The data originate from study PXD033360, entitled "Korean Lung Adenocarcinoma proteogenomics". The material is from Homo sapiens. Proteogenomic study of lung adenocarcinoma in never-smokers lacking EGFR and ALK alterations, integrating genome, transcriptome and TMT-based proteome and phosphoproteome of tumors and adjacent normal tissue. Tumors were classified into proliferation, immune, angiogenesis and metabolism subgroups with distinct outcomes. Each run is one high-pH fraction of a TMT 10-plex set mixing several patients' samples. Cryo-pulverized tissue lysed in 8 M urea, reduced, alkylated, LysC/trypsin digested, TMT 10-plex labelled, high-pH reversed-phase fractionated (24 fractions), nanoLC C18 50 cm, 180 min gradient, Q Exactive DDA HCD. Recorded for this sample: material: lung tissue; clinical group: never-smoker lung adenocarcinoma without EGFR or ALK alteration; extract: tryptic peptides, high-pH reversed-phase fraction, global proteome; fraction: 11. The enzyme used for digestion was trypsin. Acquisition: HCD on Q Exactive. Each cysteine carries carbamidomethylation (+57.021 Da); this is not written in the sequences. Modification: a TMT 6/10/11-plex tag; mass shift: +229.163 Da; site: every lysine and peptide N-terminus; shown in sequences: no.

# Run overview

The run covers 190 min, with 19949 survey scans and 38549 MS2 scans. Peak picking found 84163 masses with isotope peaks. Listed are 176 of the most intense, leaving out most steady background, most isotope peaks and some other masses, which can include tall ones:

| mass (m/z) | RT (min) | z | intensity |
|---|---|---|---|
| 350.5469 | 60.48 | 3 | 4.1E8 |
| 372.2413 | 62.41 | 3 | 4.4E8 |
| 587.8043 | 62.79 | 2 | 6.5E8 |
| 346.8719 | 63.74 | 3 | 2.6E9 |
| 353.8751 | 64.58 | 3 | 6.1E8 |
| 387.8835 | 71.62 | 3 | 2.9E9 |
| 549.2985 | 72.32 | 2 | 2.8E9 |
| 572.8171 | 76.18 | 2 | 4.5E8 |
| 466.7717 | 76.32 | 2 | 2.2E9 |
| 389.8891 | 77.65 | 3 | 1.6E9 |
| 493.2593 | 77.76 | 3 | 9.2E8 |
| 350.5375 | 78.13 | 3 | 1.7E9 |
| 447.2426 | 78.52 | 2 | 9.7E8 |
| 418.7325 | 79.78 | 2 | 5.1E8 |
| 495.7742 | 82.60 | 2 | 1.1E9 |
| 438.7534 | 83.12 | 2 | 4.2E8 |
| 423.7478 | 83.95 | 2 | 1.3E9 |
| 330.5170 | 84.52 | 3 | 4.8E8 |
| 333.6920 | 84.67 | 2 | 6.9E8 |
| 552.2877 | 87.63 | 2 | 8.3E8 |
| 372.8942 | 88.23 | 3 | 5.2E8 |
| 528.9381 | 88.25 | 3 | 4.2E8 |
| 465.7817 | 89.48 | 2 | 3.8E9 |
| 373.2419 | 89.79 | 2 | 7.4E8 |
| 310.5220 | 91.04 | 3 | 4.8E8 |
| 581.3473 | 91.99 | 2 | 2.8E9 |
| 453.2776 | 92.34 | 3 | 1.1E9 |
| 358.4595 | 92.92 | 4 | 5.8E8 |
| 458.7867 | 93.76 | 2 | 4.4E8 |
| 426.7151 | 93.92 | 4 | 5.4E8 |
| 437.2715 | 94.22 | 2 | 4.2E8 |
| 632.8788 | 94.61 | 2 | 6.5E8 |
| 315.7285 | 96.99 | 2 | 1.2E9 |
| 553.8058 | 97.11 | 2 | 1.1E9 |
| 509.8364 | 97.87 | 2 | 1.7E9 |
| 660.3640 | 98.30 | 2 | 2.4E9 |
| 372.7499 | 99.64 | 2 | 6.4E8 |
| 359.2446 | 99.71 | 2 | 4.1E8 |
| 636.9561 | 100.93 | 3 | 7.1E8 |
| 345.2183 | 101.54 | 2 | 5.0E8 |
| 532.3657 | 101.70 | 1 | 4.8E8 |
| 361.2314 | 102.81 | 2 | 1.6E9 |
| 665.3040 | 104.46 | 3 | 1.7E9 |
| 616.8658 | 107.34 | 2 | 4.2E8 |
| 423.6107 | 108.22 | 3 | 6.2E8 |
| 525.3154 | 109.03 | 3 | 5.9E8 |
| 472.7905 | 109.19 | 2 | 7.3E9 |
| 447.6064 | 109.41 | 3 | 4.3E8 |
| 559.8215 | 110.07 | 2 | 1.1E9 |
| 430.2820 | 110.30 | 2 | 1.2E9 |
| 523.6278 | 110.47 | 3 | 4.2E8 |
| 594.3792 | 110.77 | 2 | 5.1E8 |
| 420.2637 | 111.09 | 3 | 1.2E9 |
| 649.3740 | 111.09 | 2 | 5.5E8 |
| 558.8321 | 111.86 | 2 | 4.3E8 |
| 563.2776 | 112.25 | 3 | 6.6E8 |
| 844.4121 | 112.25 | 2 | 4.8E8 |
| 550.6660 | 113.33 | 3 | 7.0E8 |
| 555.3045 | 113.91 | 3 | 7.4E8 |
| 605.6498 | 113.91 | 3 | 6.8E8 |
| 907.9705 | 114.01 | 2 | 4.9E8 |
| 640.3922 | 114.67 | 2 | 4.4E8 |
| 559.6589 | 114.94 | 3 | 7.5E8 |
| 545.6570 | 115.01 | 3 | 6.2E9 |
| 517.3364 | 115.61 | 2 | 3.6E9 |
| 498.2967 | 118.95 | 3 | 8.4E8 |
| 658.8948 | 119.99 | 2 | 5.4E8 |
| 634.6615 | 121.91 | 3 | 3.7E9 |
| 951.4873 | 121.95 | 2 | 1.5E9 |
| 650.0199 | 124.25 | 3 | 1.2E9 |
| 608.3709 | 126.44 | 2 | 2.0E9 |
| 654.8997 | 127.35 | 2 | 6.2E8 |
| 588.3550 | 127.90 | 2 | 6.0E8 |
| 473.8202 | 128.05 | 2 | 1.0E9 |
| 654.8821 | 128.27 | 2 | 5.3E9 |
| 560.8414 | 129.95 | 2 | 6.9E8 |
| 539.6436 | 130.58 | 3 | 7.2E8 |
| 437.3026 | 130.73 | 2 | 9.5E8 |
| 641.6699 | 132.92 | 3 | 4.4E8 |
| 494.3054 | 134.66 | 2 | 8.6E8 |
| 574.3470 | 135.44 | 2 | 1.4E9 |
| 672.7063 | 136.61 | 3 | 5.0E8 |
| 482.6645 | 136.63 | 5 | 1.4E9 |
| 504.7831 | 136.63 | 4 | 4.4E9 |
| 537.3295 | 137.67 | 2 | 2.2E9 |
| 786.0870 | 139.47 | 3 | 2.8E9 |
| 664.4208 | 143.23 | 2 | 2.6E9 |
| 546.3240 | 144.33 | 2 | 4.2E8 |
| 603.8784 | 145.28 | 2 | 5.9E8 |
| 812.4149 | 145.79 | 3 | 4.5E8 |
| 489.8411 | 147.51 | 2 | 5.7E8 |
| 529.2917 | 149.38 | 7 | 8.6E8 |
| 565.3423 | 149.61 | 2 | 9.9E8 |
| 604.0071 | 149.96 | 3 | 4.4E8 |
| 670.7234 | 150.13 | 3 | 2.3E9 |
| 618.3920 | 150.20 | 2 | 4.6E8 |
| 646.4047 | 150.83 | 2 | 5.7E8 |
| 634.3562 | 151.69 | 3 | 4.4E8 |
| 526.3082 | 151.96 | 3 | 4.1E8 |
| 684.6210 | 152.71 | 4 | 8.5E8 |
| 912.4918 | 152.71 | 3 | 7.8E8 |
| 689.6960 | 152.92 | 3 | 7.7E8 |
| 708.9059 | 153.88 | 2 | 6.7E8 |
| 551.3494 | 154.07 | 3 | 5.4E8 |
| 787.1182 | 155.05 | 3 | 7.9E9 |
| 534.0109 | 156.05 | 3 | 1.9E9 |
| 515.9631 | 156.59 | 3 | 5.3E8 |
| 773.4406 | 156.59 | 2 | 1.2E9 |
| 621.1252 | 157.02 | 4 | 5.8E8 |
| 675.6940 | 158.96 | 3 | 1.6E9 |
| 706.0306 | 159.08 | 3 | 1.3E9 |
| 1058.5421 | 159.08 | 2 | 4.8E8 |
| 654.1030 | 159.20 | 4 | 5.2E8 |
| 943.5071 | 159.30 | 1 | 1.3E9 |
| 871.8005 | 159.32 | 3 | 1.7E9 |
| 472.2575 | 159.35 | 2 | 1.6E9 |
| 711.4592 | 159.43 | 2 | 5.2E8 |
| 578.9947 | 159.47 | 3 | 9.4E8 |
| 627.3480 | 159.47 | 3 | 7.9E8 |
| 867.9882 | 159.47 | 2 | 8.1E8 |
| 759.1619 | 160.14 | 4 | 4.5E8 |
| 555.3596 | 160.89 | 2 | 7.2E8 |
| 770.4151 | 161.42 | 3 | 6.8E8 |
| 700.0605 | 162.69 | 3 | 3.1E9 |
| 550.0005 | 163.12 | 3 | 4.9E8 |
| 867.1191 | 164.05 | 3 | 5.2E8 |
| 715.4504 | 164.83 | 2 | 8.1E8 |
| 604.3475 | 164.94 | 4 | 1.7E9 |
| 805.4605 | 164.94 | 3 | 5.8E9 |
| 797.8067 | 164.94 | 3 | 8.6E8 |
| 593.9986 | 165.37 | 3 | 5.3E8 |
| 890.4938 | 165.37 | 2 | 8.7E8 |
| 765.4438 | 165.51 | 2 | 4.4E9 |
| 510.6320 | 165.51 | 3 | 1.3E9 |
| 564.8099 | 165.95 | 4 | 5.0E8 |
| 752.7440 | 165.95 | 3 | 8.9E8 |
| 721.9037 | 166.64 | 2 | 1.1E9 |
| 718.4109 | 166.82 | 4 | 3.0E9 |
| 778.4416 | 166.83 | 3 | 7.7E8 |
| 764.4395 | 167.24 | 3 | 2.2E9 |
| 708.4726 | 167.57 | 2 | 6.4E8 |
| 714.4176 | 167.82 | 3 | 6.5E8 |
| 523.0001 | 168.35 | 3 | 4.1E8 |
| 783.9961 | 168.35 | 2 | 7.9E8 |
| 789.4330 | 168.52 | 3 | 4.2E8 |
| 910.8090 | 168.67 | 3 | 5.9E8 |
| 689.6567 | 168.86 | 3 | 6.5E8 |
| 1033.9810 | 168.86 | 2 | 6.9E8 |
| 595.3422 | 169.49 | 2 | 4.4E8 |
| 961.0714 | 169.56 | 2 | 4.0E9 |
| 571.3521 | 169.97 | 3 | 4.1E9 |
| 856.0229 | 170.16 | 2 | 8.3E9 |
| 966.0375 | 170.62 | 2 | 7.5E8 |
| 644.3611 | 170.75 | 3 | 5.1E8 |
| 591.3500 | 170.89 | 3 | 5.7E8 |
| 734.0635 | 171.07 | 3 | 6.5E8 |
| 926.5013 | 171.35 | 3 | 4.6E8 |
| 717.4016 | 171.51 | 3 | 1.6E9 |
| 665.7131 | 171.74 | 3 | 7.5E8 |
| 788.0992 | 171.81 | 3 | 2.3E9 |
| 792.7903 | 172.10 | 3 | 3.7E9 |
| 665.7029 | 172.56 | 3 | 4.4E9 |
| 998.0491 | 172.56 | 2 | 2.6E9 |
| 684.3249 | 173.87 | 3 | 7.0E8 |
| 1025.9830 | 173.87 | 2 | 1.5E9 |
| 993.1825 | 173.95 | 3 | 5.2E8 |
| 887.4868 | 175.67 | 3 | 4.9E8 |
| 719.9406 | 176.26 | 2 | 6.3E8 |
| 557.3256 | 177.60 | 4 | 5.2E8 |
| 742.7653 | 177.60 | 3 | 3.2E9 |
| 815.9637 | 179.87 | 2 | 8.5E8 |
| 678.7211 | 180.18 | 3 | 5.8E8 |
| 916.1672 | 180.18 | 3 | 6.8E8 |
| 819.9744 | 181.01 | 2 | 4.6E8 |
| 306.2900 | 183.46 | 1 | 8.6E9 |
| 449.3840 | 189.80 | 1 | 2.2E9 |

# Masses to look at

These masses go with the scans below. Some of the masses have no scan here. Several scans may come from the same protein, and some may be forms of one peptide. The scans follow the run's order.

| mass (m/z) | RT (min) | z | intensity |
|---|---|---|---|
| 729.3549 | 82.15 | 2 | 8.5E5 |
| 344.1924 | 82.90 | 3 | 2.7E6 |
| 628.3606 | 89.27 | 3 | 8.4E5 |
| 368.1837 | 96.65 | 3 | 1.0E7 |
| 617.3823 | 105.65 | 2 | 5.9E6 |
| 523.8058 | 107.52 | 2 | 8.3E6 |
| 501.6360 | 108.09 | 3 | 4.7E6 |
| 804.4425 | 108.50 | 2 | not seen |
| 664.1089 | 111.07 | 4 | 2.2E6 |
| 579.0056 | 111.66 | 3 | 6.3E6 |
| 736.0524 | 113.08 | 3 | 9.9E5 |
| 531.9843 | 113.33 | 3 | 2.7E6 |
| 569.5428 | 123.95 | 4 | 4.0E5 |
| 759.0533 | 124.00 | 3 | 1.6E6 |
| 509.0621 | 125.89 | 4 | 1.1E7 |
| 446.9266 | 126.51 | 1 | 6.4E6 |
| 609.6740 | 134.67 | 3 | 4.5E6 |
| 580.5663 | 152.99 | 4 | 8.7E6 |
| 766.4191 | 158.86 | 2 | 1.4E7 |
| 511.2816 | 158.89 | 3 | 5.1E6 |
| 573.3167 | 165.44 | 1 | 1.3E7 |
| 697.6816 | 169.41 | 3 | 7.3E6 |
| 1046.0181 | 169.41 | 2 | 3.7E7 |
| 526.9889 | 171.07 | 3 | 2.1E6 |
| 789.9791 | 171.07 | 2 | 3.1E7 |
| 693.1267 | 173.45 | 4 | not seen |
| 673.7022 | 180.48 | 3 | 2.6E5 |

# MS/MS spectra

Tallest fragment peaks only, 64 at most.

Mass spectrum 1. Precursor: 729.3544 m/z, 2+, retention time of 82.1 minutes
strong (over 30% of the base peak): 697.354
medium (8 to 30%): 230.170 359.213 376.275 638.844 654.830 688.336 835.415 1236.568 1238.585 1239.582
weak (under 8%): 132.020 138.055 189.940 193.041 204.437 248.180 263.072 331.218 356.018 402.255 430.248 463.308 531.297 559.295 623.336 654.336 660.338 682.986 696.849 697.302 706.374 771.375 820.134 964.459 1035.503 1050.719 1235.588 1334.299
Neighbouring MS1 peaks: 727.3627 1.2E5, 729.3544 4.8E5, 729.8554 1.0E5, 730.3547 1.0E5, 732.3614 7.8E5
Ion assignments:
230.170,intact tag
331.218,a1
359.213,b1
376.275,y1
402.255,a2
430.248,b2
463.308,y2
531.297,a3
559.295,b3
623.336,y3
660.338,a4
688.336,b4
697.354,parent-CH4SO(2+)
706.374,y4-CH4SO
771.375,b5-CH4SO
835.415,y5-CH4SO
964.459,y6-CH4SO
1035.503,y7-CH4SO
Interpretation: EAEEM[Oxidation]CSK
Reliability: 0.99

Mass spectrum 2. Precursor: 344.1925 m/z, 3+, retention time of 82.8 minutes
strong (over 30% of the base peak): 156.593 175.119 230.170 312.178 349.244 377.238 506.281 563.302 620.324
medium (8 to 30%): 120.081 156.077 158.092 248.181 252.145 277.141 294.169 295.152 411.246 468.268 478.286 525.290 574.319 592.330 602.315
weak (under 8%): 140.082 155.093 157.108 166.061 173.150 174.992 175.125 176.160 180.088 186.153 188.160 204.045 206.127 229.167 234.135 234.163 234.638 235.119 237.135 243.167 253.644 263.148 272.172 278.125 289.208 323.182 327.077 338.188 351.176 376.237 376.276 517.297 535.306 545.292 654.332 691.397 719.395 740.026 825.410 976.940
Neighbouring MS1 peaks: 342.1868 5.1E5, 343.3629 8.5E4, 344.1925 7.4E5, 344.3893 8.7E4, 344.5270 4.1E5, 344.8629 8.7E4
Ion assignments:
120.081,F immonium
156.593,y2(2+)
157.108,y1-H2O
158.092,y1-NH3
175.119,y1
206.127,y3(2+)
230.170,intact tag
234.638,y4(2+)
237.135,int VH
263.148,y5(2+)
294.169,y2-H2O
295.152,y2-NH3
312.178,y2
338.188,parent-H2O(3+)
349.244,a1
351.176,int GGVH
377.238,b1
411.246,y3
468.268,y4
478.286,a2
506.281,b2
525.290,y5
535.306,a3
545.292,b3-H2O
563.302,b3
592.330,a4
602.315,b4-H2O
620.324,b4
654.332,y6
691.397,a5
719.395,b5
Interpretation: FEGGVHR
Reliability: 0.99

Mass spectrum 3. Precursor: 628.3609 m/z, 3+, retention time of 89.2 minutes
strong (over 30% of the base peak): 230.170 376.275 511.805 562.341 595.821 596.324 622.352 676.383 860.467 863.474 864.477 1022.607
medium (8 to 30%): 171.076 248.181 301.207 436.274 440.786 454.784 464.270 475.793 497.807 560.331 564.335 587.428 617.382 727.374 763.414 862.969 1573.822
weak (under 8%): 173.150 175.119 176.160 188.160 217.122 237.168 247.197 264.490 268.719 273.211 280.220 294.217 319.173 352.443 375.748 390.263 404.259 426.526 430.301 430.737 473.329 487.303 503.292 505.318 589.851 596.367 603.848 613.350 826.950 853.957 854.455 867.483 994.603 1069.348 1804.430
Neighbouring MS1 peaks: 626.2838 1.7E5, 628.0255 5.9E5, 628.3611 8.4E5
Ion assignments:
230.170,intact tag
294.217,b1(2+)
375.748,b2(2+)
376.275,y1
404.259,b3(2+)
430.737,y6(2+)
454.784,b4(2+)
487.303,y2-H2O
503.292,b5-NH3(2+)
505.318,y2
511.805,b5(2+)
560.331,b6(2+)
562.341,y3
587.428,b1
603.848,b7(2+)
622.352,parent-NH3(3+)
676.383,y4
763.414,y5
860.467,y6
994.603,a5
1022.607,b5
Interpretation: KYGTNPSNGEK isolated at M+1
Reliability: 0.99

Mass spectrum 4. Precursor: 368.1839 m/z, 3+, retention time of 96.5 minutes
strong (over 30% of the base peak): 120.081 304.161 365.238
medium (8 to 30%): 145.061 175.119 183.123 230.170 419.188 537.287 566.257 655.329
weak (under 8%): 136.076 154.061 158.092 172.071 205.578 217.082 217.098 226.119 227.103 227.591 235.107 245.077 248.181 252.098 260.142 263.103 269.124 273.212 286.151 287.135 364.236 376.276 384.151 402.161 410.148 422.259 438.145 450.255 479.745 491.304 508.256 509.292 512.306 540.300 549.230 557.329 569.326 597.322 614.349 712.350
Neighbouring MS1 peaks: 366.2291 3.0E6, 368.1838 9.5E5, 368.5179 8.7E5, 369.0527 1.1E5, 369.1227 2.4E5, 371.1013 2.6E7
Ion assignments:
120.081,F immonium
136.076,Y immonium
158.092,y1-NH3
175.119,y1
217.082,int DE-CO
230.170,intact tag
235.107,int FD-CO
245.077,int DE
263.103,int FD
286.151,y2-H2O
287.135,y2-NH3
304.161,y2
402.161,y3-NH3
419.188,y3
509.292,a3
537.287,b3
549.230,y4-NH3
566.257,y4
Interpretation: SGYFDER
Reliability: 0.95

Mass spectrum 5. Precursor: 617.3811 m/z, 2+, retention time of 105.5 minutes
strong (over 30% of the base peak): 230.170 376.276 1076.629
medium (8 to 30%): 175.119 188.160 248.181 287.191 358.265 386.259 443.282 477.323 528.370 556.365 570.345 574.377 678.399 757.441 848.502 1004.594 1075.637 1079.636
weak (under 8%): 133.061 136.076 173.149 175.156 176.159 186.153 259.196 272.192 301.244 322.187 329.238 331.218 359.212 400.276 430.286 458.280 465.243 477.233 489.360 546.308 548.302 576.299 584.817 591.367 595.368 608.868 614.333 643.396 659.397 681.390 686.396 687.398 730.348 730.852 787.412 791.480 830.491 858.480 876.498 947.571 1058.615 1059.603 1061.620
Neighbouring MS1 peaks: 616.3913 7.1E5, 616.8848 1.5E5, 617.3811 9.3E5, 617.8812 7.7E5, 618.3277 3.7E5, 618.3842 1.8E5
Ion assignments:
230.170,intact tag
259.196,a1
287.191,b1
358.265,a2
376.276,y1
386.259,b2
443.282,b3
477.323,y2
528.370,a4
556.365,b4
591.367,y3
608.868,parent-NH3(2+)
643.396,b5
678.399,y4
757.441,b6
791.480,y5
830.491,y6-H2O
848.502,y6
858.480,b7
947.571,y7
Interpretation: GVGLSNTK
Reliability: 0.99

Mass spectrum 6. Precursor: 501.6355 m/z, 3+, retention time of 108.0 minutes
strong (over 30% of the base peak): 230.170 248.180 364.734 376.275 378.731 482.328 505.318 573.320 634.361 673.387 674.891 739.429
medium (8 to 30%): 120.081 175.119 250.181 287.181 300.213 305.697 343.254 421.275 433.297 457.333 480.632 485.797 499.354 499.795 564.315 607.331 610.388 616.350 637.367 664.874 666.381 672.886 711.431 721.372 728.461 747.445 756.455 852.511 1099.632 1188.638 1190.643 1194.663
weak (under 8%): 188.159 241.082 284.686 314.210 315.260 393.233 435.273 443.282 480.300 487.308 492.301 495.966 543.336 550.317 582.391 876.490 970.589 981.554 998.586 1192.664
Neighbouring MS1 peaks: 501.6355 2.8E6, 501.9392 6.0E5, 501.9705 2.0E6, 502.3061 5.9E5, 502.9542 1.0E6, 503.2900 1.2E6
Ion assignments:
230.170,intact tag
250.181,b2(2+)
305.697,b3-NH3(2+)
314.210,b3(2+)
315.260,a1
343.254,b1
376.275,y1
378.731,b4(2+)
435.273,b5(2+)
482.328,b2-NH3
487.308,y2-H2O
499.354,b2
499.795,b6(2+)
505.318,y2
564.315,b7(2+)
610.388,b3-NH3
616.350,y3-H2O
634.361,y3
728.461,a4
739.429,b4-NH3
747.445,y4
756.455,b4
852.511,b5-NH3
876.490,y5
970.589,a6
981.554,b6-NH3
998.586,b6
Interpretation: LRQELEEK
Reliability: 0.99

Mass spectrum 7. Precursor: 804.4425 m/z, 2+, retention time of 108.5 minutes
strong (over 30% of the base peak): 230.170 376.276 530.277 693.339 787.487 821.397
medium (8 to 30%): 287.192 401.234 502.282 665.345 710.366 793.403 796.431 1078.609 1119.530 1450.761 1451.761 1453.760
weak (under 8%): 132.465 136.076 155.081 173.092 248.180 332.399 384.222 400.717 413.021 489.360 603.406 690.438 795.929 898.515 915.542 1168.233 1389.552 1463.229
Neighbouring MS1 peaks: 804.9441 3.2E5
Ion assignments:
136.076,Y immonium
230.170,intact tag
287.192,b1
376.276,y1
401.234,b2
489.360,y2
502.282,a3
530.277,b3
603.406,y3
665.345,a4
690.438,y4
693.339,b4
787.487,y5
793.403,a5
795.929,parent-NH3(2+)
796.431,parent-NH3(2+) M+1
821.397,b5
898.515,y6-NH3
915.542,y6
1078.609,y7
1119.530,b8
Interpretation: GNEYQPSNIK
Reliability: 0.99

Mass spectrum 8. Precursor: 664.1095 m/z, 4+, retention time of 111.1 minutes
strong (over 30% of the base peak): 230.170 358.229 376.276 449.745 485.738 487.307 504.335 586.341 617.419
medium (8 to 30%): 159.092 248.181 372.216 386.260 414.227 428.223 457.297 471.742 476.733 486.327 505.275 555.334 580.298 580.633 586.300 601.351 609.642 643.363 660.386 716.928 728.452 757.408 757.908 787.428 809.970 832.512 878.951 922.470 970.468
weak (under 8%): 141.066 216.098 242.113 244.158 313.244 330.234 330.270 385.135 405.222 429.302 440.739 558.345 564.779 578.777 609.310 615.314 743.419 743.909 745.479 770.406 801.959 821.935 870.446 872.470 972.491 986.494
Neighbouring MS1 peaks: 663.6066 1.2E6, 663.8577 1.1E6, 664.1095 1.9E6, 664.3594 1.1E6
Ion assignments:
159.092,W immonium
216.098,int SQ
230.170,intact tag
244.158,y2-NH3(2+)
330.234,a1
358.229,b1
376.276,y1
429.302,a2
457.297,b2
486.327,y2-H2O
487.307,y2-NH3
504.335,y2
558.345,a3
586.341,b3
601.351,int KQD
617.419,y3
643.363,b4
716.928,y8(2+)
728.452,y4-NH3
745.479,y4
787.428,int DWKQ
809.970,y9(2+)
832.512,y5
970.468,b7-CH4SO
Interpretation: QVEGM[Oxidation]EDWKQDSQLQK isolated at M+1
Reliability: 0.90

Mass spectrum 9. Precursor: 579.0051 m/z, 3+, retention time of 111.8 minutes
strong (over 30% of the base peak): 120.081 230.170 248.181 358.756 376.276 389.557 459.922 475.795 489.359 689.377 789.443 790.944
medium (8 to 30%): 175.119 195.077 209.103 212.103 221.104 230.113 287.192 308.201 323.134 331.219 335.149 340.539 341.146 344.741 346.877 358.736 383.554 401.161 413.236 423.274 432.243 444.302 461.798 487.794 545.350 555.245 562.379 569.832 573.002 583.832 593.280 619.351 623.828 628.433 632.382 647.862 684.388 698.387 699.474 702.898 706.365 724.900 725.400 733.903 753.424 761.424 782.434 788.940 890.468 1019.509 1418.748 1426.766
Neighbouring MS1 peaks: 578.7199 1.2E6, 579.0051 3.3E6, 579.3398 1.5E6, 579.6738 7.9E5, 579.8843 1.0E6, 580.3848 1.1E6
Ion assignments:
230.170,intact tag
331.219,b1
358.756,y4(2+)
376.276,y1
423.274,y5(2+)
444.302,b2
487.794,y6(2+)
489.359,y2
545.350,b3
573.002,parent-H2O(3+)
623.828,b9(2+)
628.433,y3-NH3
632.382,b4
699.474,y4-NH3
702.898,y10(2+)
761.424,b5
890.468,b6
1019.509,b7
Interpretation: TLTSEEEARLK
Reliability: 0.99

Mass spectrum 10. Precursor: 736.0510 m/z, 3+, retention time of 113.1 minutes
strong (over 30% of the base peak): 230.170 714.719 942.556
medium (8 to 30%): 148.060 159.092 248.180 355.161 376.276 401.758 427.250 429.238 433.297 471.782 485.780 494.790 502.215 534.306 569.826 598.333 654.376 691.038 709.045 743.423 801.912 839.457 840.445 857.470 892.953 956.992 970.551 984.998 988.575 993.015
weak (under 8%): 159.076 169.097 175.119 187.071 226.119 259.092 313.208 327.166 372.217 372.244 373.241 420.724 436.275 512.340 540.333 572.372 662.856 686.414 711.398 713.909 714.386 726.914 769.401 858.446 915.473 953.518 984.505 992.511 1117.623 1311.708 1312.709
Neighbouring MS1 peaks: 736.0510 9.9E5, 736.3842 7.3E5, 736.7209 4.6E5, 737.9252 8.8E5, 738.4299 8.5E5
Ion assignments:
159.092,W immonium
230.170,intact tag
376.276,y1
401.758,y5(2+)
427.250,b2-CH4SO
485.780,y7-H2O(2+)
494.790,y7(2+)
540.333,b3-CH4SO
572.372,y3-NH3
654.376,b4-CH4SO
686.414,y4-NH3
711.398,b5-CH4SO
714.719,parent-CH4SO(3+)
801.912,y12(2+)
839.457,b6-CH4SO
858.446,y13(2+)
915.473,y14(2+)
988.575,y7
1117.623,y8
Interpretation: M[Oxidation]NINGQWEGEVNGRK
Reliability: 0.99

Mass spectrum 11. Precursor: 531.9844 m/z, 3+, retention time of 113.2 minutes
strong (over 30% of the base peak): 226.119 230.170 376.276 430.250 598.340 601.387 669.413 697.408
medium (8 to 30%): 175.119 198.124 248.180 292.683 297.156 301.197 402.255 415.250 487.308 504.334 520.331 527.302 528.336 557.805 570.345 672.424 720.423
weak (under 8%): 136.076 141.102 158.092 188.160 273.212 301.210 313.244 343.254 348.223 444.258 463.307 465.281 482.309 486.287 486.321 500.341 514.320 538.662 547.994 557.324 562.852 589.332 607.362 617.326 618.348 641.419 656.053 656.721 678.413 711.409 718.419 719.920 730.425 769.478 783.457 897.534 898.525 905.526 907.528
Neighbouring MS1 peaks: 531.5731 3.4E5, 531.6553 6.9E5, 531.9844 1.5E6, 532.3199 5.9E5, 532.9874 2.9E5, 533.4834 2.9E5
Ion assignments:
198.124,int PQ-CO
226.119,int PQ
230.170,intact tag
273.212,a1
292.683,y3-NH3(2+)
297.156,int PQA
301.197,y3(2+)
301.210,b1
376.276,y1
402.255,a2
430.250,b2
486.321,y2-H2O
487.308,y2-NH3
504.334,y2
527.302,b3
570.345,a4
598.340,b4
601.387,y3
669.413,a5
672.424,y4
697.408,b5
783.457,y5-NH3
897.534,y6
Interpretation: AEPAVPQAPQK
Reliability: 0.99

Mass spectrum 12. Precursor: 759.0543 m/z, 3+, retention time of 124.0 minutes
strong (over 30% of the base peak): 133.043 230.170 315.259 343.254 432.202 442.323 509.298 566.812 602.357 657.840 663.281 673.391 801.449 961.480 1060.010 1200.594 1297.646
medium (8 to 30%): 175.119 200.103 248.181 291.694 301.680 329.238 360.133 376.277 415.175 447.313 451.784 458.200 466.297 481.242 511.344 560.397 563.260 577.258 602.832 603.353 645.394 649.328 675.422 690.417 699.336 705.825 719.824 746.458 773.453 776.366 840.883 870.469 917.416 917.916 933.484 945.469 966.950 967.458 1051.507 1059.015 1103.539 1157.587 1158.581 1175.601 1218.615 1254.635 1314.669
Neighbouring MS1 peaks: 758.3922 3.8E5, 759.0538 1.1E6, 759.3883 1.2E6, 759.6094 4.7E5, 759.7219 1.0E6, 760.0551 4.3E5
Ion assignments:
133.043,C(cam) immonium
175.119,y1
200.103,int AQ
230.170,intact tag
315.259,a1
343.254,b1
360.133,int CAQ
415.175,y3-NH3
432.202,y3
442.323,b2
602.357,b3
645.394,a4
649.328,y11-NH3(2+)
657.840,y11(2+)
673.391,b4
699.336,y5-NH3
773.453,a5
801.449,b5
917.416,y15(2+)
917.916,y15(2+) M+1
933.484,a6
945.469,y7-NH3
961.480,b6
966.950,y16(2+)
967.458,y16(2+) M+1
1103.539,y9-NH3
1200.594,y10-NH3
1297.646,y11-NH3
1314.669,y11
Interpretation: LVCAQCPPGTFVQRPCR
Reliability: 0.99

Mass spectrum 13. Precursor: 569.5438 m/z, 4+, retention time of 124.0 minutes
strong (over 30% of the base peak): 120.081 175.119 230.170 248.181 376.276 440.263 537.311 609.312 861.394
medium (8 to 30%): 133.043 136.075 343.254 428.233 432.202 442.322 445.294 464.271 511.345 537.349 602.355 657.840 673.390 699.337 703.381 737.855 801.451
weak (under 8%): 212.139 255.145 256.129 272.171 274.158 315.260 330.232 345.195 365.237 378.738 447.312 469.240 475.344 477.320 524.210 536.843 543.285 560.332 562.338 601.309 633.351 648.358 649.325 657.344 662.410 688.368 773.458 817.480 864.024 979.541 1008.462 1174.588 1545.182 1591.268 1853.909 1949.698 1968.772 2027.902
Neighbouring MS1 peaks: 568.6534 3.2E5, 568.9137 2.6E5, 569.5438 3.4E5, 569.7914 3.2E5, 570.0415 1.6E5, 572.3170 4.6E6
The same neutral mass as scan 12, at another charge and at about the same time. Recurring here: scan 12's b1, b2, b3, b4, b5, y1, y3 and y11(2+).
Ion assignments:
120.081,F immonium
133.043,C(cam) immonium
175.119,y1
230.170,intact tag
256.129,int PGT
315.260,a1
343.254,b1
432.202,y3
442.322,b2
602.355,b3
609.312,y10(2+)
649.325,y11-NH3(2+)
657.840,y11(2+)
673.390,b4
699.337,y5-NH3
737.855,y12(2+)
773.458,a5
801.451,b5
Interpretation: LVCAQCPPGTFVQRPCR
Reliability: 0.95

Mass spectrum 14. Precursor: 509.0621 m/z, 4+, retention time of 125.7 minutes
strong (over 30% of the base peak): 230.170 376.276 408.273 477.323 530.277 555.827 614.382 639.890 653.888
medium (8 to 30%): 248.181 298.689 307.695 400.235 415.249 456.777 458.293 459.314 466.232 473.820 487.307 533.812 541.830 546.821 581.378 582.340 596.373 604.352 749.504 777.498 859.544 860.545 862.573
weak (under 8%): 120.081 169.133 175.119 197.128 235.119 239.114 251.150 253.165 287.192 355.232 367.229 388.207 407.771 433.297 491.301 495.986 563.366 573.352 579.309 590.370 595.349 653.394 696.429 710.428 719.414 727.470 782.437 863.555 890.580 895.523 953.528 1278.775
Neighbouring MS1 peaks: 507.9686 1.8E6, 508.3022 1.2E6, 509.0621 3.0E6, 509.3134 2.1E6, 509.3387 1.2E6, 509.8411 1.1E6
Ion assignments:
169.133,int PV-CO
197.128,int PV
230.170,intact tag
239.114,int HT
251.150,int IH
287.192,b1
298.689,y3-H2O(2+)
307.695,y3(2+)
355.232,y4-H2O(2+)
376.276,y1
400.235,b5(2+)
415.249,b2
456.777,b6(2+)
459.314,y2-H2O
477.323,y2
530.277,b3
546.821,b8-H2O(2+)
555.827,b8(2+)
595.349,b9-H2O(2+)
596.373,y3-H2O
604.352,b9(2+)
614.382,y3
653.888,b10(2+)
710.428,b11(2+)
727.470,y4
782.437,b5-NH3
895.523,b6-NH3
Interpretation: GQDIRIPTPVIHTK
Reliability: 0.99

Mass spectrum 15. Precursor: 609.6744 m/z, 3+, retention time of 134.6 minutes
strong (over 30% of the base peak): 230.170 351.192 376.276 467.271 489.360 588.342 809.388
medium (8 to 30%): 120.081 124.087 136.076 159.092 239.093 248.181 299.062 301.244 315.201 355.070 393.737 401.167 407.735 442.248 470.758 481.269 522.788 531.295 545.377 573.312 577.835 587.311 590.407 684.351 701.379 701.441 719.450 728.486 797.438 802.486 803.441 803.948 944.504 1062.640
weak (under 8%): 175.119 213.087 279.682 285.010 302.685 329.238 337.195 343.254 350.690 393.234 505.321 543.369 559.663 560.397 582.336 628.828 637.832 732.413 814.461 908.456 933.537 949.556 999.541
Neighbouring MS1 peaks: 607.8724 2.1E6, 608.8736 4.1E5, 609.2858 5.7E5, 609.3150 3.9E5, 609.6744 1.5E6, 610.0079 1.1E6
Ion assignments:
120.081,F immonium
230.170,intact tag
351.192,b4(2+)
376.276,y1
407.735,b5(2+)
481.269,b6(2+)
489.360,y2
588.342,parent-CH4SO(3+)
590.407,y3
684.351,b4-NH3
701.379,b4
701.441,y4-H2O
719.450,y4
797.438,b5-NH3
802.486,y5-CH4SO
814.461,b5
944.504,b6-NH3
949.556,y6-CH4SO
1062.640,y7-CH4SO
Interpretation: AREDIFM[Oxidation]ETLK
Reliability: 0.99

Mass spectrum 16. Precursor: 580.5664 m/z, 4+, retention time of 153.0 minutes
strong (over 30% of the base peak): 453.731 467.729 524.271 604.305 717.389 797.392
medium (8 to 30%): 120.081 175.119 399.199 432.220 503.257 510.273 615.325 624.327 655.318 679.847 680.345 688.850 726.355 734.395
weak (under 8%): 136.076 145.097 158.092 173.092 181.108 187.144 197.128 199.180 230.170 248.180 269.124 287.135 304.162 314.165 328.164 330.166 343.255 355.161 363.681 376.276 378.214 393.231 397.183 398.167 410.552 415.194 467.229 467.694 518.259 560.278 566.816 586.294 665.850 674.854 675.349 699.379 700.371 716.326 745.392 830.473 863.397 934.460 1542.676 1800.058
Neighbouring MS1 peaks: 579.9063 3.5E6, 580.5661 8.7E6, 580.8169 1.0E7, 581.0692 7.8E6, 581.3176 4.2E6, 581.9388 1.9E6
Ion assignments:
145.097,int TA-CO
158.092,y1-NH3
173.092,int TA
175.119,y1
230.170,intact tag
287.135,y2-NH3
304.162,y2
328.164,b3(2+)
330.166,int ISE
363.681,b4(2+)
399.199,b5(2+)
415.194,y3-NH3
432.220,y3
467.729,b6(2+)
503.257,y4
518.259,b2
524.271,b7(2+)
586.294,y5-H2O
604.305,y5
615.325,b9-H2O(2+)
624.327,b9(2+)
655.318,b3
679.847,b10-H2O(2+)
680.345,b10-H2O(2+) M+1
688.850,b10(2+)
699.379,y6-H2O
717.389,y6
726.355,b4
745.392,b11(2+)
797.392,b5
830.473,y7
934.460,b6
Interpretation: CQHAAHIISELILTAQER
Reliability: 0.99

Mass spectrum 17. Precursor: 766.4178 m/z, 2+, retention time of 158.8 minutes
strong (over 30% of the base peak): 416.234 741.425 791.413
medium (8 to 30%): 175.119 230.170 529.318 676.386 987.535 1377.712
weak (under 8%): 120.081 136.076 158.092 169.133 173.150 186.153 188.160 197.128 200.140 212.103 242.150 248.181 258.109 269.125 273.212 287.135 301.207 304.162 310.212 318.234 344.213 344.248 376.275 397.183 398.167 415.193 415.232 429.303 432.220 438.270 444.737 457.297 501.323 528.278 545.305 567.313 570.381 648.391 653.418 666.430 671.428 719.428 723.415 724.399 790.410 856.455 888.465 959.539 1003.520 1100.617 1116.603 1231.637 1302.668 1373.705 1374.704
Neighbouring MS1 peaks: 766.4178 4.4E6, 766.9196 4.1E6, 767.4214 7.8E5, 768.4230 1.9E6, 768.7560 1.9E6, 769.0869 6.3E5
Ion assignments:
120.081,F immonium
158.092,y1-NH3
169.133,int PV-CO
175.119,y1
197.128,int PV
230.170,intact tag
242.150,int IQ
258.109,int QE
273.212,a1
287.135,y2-NH3
301.207,b1
304.162,y2
310.212,int PVI
415.193,y3-NH3
416.234,b2
432.220,y3
438.270,int PVIQ
501.323,a3
528.278,y4-NH3
529.318,b3
545.305,y4
567.313,int PVIQE
648.391,a4
676.386,b4
723.415,y6-H2O
724.399,y6-NH3
741.425,y6
791.413,b5
856.455,y7
888.465,b6
959.539,a7
987.535,b7
1003.520,y8
1100.617,b8
1116.603,y9
1231.637,y10
Interpretation: ADLFDPVIQER
Reliability: 0.99

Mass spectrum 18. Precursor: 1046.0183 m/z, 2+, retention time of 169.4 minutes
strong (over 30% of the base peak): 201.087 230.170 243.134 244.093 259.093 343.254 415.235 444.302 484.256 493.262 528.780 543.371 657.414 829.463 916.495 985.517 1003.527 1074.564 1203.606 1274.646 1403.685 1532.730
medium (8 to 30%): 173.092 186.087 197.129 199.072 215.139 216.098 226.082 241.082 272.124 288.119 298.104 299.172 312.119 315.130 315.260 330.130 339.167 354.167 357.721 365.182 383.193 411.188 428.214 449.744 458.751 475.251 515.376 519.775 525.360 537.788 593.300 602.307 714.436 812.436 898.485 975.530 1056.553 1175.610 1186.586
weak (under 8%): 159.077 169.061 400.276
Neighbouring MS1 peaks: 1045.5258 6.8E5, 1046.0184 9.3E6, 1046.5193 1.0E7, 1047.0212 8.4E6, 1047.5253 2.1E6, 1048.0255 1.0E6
Ion assignments:
159.077,int SA
173.092,int AE-CO
186.087,int AN
201.087,int AE
216.098,int NE-CO
226.082,int NE-H2O
230.170,intact tag
241.082,int EE-H2O
243.134,y2-H2O
244.093,int NE
259.093,int EE
272.124,int AEA
288.119,int SAE
299.172,int LAN
312.119,int EAE-H2O
315.130,int ANE
315.260,a1
330.130,int EAE
343.254,b1
428.214,y4-H2O
444.302,b2
515.376,a3
525.360,b3-H2O
543.371,b3
657.414,b4
714.436,b5
812.436,b6-NH3
829.463,b6
898.485,b7-H2O
916.495,b7
975.530,a8
985.517,b8-H2O
1003.527,b8
1056.553,b9-H2O
1074.564,b9
1175.610,a10
1186.586,b10-NH3
1203.606,b10
1274.646,b11
1403.685,b12
1532.730,b13
Interpretation: ITVNGDSSAEAEELANEI
Reliability: 0.99

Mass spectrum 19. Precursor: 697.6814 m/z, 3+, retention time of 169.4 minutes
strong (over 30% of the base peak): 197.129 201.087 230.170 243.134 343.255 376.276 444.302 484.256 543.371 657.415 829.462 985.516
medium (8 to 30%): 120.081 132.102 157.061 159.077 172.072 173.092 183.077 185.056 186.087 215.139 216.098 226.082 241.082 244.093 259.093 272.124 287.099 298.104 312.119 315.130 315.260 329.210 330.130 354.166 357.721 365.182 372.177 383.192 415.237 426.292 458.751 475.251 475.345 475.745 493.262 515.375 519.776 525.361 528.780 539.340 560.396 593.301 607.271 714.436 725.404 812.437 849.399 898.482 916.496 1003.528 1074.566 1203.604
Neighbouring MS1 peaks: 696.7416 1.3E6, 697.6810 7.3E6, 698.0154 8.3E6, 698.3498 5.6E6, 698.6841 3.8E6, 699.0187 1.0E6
Same neutral mass as scan 18, at another charge and at about the same time. Recurring here: scan 18's b3, b4, b5, b6, b7, b8, b9 and b10.
Ion assignments:
132.102,y1
159.077,int SA
172.072,int NG
173.092,int AE-CO
183.077,int AE-H2O
186.087,int AN
201.087,int AE
216.098,int NE-CO
226.082,int NE-H2O
230.170,intact tag
241.082,int EE-H2O
243.134,y2-H2O
244.093,int NE
259.093,int EE
272.124,int AEA
287.099,int NGD
312.119,int EAE-H2O
315.130,int ANE
315.260,a1
330.130,int EAE
343.255,b1
354.166,int EEL-H2O
372.177,int EEL
426.292,b2-H2O
444.302,b2
515.375,a3
525.361,b3-H2O
543.371,b3
657.415,b4
714.436,b5
812.437,b6-NH3
829.462,b6
898.482,b7-H2O
916.496,b7
985.516,b8-H2O
1003.528,b8
1074.566,b9
1203.604,b10
Interpretation: ITVNGDSSAEAEELANEI
Reliability: 0.99

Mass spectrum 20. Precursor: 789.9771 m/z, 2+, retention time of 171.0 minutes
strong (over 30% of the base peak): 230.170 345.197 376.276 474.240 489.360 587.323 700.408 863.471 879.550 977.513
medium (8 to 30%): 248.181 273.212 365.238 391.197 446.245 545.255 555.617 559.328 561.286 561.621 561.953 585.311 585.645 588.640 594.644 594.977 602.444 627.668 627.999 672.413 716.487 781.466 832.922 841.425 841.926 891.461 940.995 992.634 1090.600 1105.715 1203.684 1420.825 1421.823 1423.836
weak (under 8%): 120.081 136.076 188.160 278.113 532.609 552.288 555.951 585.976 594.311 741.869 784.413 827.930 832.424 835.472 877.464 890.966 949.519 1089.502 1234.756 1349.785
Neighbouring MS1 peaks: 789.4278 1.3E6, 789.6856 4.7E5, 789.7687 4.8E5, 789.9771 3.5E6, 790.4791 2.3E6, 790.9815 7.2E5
Ion assignments:
136.076,Y immonium
230.170,intact tag
278.113,int YN
345.197,b1
376.276,y1
391.197,int IYN
446.245,a2
474.240,b2
489.360,y2
559.328,a3
587.323,b3
602.444,y3
672.413,a4
700.408,b4
716.487,y4
781.466,parent-NH3(2+)
835.472,a5
863.471,b5
879.550,y5
949.519,a6
977.513,b6
992.634,y6
1090.600,b7
1105.715,y7
1203.684,b8
1234.756,y8
Interpretation: DQ[Deamidated]LIYNLLK
Reliability: 0.99

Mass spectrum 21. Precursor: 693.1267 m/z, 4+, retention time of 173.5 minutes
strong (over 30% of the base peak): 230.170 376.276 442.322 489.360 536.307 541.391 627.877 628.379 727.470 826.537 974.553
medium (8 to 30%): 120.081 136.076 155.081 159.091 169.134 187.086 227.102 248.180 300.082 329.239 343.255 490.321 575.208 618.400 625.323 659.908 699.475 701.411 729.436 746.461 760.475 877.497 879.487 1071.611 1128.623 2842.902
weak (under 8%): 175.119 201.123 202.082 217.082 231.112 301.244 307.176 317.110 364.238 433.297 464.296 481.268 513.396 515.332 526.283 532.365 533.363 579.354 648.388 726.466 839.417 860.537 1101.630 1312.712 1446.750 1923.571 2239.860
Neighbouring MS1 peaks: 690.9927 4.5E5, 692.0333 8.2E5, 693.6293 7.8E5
Ion assignments:
155.081,int GP
159.091,W immonium
201.123,int VT
202.082,int GGS
217.082,int TD
230.170,intact tag
301.244,a1
317.110,int DGGS
329.239,b1
376.276,y1
442.322,b2
489.360,y2
513.396,a3
536.307,y7(2+)
541.391,b3
618.400,y3
699.475,a4
727.470,b4
729.436,y4-NH3
746.461,y4
826.537,b5
877.497,y5
974.553,y6
1071.611,y7
1128.623,y8
1312.712,b11-H2O
Interpretation: VLVWVTDGGSSDPVGPPMQELK
Reliability: 0.99

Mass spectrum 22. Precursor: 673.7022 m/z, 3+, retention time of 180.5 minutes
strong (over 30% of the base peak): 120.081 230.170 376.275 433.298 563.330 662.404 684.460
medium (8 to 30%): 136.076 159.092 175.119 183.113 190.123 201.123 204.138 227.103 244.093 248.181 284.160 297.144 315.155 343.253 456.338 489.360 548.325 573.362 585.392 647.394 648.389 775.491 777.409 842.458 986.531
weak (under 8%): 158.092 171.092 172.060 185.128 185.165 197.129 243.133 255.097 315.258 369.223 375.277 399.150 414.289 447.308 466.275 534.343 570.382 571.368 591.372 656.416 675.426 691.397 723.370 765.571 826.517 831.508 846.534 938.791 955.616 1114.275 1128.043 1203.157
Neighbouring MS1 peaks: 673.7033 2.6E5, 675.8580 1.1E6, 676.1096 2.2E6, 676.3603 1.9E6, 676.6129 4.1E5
Ion assignments: none made
Interpretation: unidentified

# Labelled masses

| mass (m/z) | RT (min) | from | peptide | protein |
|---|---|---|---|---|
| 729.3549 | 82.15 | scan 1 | EAEEM[Oxidation]CSK | NAA15 (or a close relative) |
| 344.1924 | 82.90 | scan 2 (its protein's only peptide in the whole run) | FEGGVHR | MTRF1L (rests on one peptide) |
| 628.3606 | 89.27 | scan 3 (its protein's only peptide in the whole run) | KYGTNPSNGEK isolated at M+1 | PPIL2 (rests on one peptide) |
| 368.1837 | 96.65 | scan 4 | SGYFDER | CKMT1A |
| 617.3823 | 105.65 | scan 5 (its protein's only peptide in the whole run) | GVGLSNTK | GLCE (rests on one peptide) |
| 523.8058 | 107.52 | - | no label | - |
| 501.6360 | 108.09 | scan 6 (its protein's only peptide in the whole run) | LRQELEEK | CCDC88A (or a close relative) (rests on one peptide) |
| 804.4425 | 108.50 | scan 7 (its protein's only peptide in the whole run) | GNEYQPSNIK | MRPL34 (rests on one peptide) |
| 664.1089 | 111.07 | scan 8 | QVEGM[Oxidation]EDWKQDSQLQK isolated at M+1 | AZGP1 |
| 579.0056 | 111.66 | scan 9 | TLTSEEEARLK | LDHA |
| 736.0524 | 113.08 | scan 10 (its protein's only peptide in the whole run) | M[Oxidation]NINGQWEGEVNGRK | CRKL (rests on one peptide) |
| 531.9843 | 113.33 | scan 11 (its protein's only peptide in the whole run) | AEPAVPQAPQK | MYL6B (rests on one peptide) |
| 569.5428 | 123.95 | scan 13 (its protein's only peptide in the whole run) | LVCAQCPPGTFVQRPCR | TNFRSF6B (rests on one peptide) |
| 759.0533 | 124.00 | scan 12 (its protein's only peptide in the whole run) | LVCAQCPPGTFVQRPCR | TNFRSF6B (rests on one peptide) |
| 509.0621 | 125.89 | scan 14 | GQDIRIPTPVIHTK | CKMT1A |
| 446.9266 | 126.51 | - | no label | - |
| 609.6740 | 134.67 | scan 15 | AREDIFM[Oxidation]ETLK | AZGP1 |
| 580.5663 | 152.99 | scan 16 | CQHAAHIISELILTAQER | FUBP3 |
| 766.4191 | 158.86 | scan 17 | ADLFDPVIQER | CKMT1A |
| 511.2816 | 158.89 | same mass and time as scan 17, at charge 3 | ADLFDPVIQER | CKMT1A |
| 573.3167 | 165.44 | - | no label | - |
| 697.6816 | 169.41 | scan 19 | ITVNGDSSAEAEELANEI | NAA15 |
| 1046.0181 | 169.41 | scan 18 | ITVNGDSSAEAEELANEI | NAA15 |
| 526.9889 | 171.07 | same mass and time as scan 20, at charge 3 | DQ[Deamidated]LIYNLLK | LDHA |
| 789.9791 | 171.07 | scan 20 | DQ[Deamidated]LIYNLLK | LDHA |
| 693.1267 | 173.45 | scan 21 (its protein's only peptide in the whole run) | VLVWVTDGGSSDPVGPPMQELK | VWA1 (rests on one peptide) |
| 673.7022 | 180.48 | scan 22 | no label | - |

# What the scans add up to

- Scans 1, 18 and 19: 2 peptides of N-alpha-acetyltransferase 15, NatA auxiliary subunit (NAA15, Q9BXJ9). These scans cover residues 460-467 and 849-866 of its 866 residues. 1 of the peptides could also come from a close relative.
- Scans 4, 14 and 17: 3 peptides of Creatine kinase U-type, mitochondrial (CKMT1A, P12532). These scans cover residues 119-129, 151-157 and 403-416 of its 417 residues.
- Scans 8 and 15: 2 peptides of Zinc-alpha-2-glycoprotein (AZGP1, P25311). These scans cover residues 76-102 of its 298 residues.
- Scans 9 and 20: 2 peptides of L-lactate dehydrogenase A chain (LDHA, P00338). These scans cover residues 6-14 and 307-317 of its 332 residues.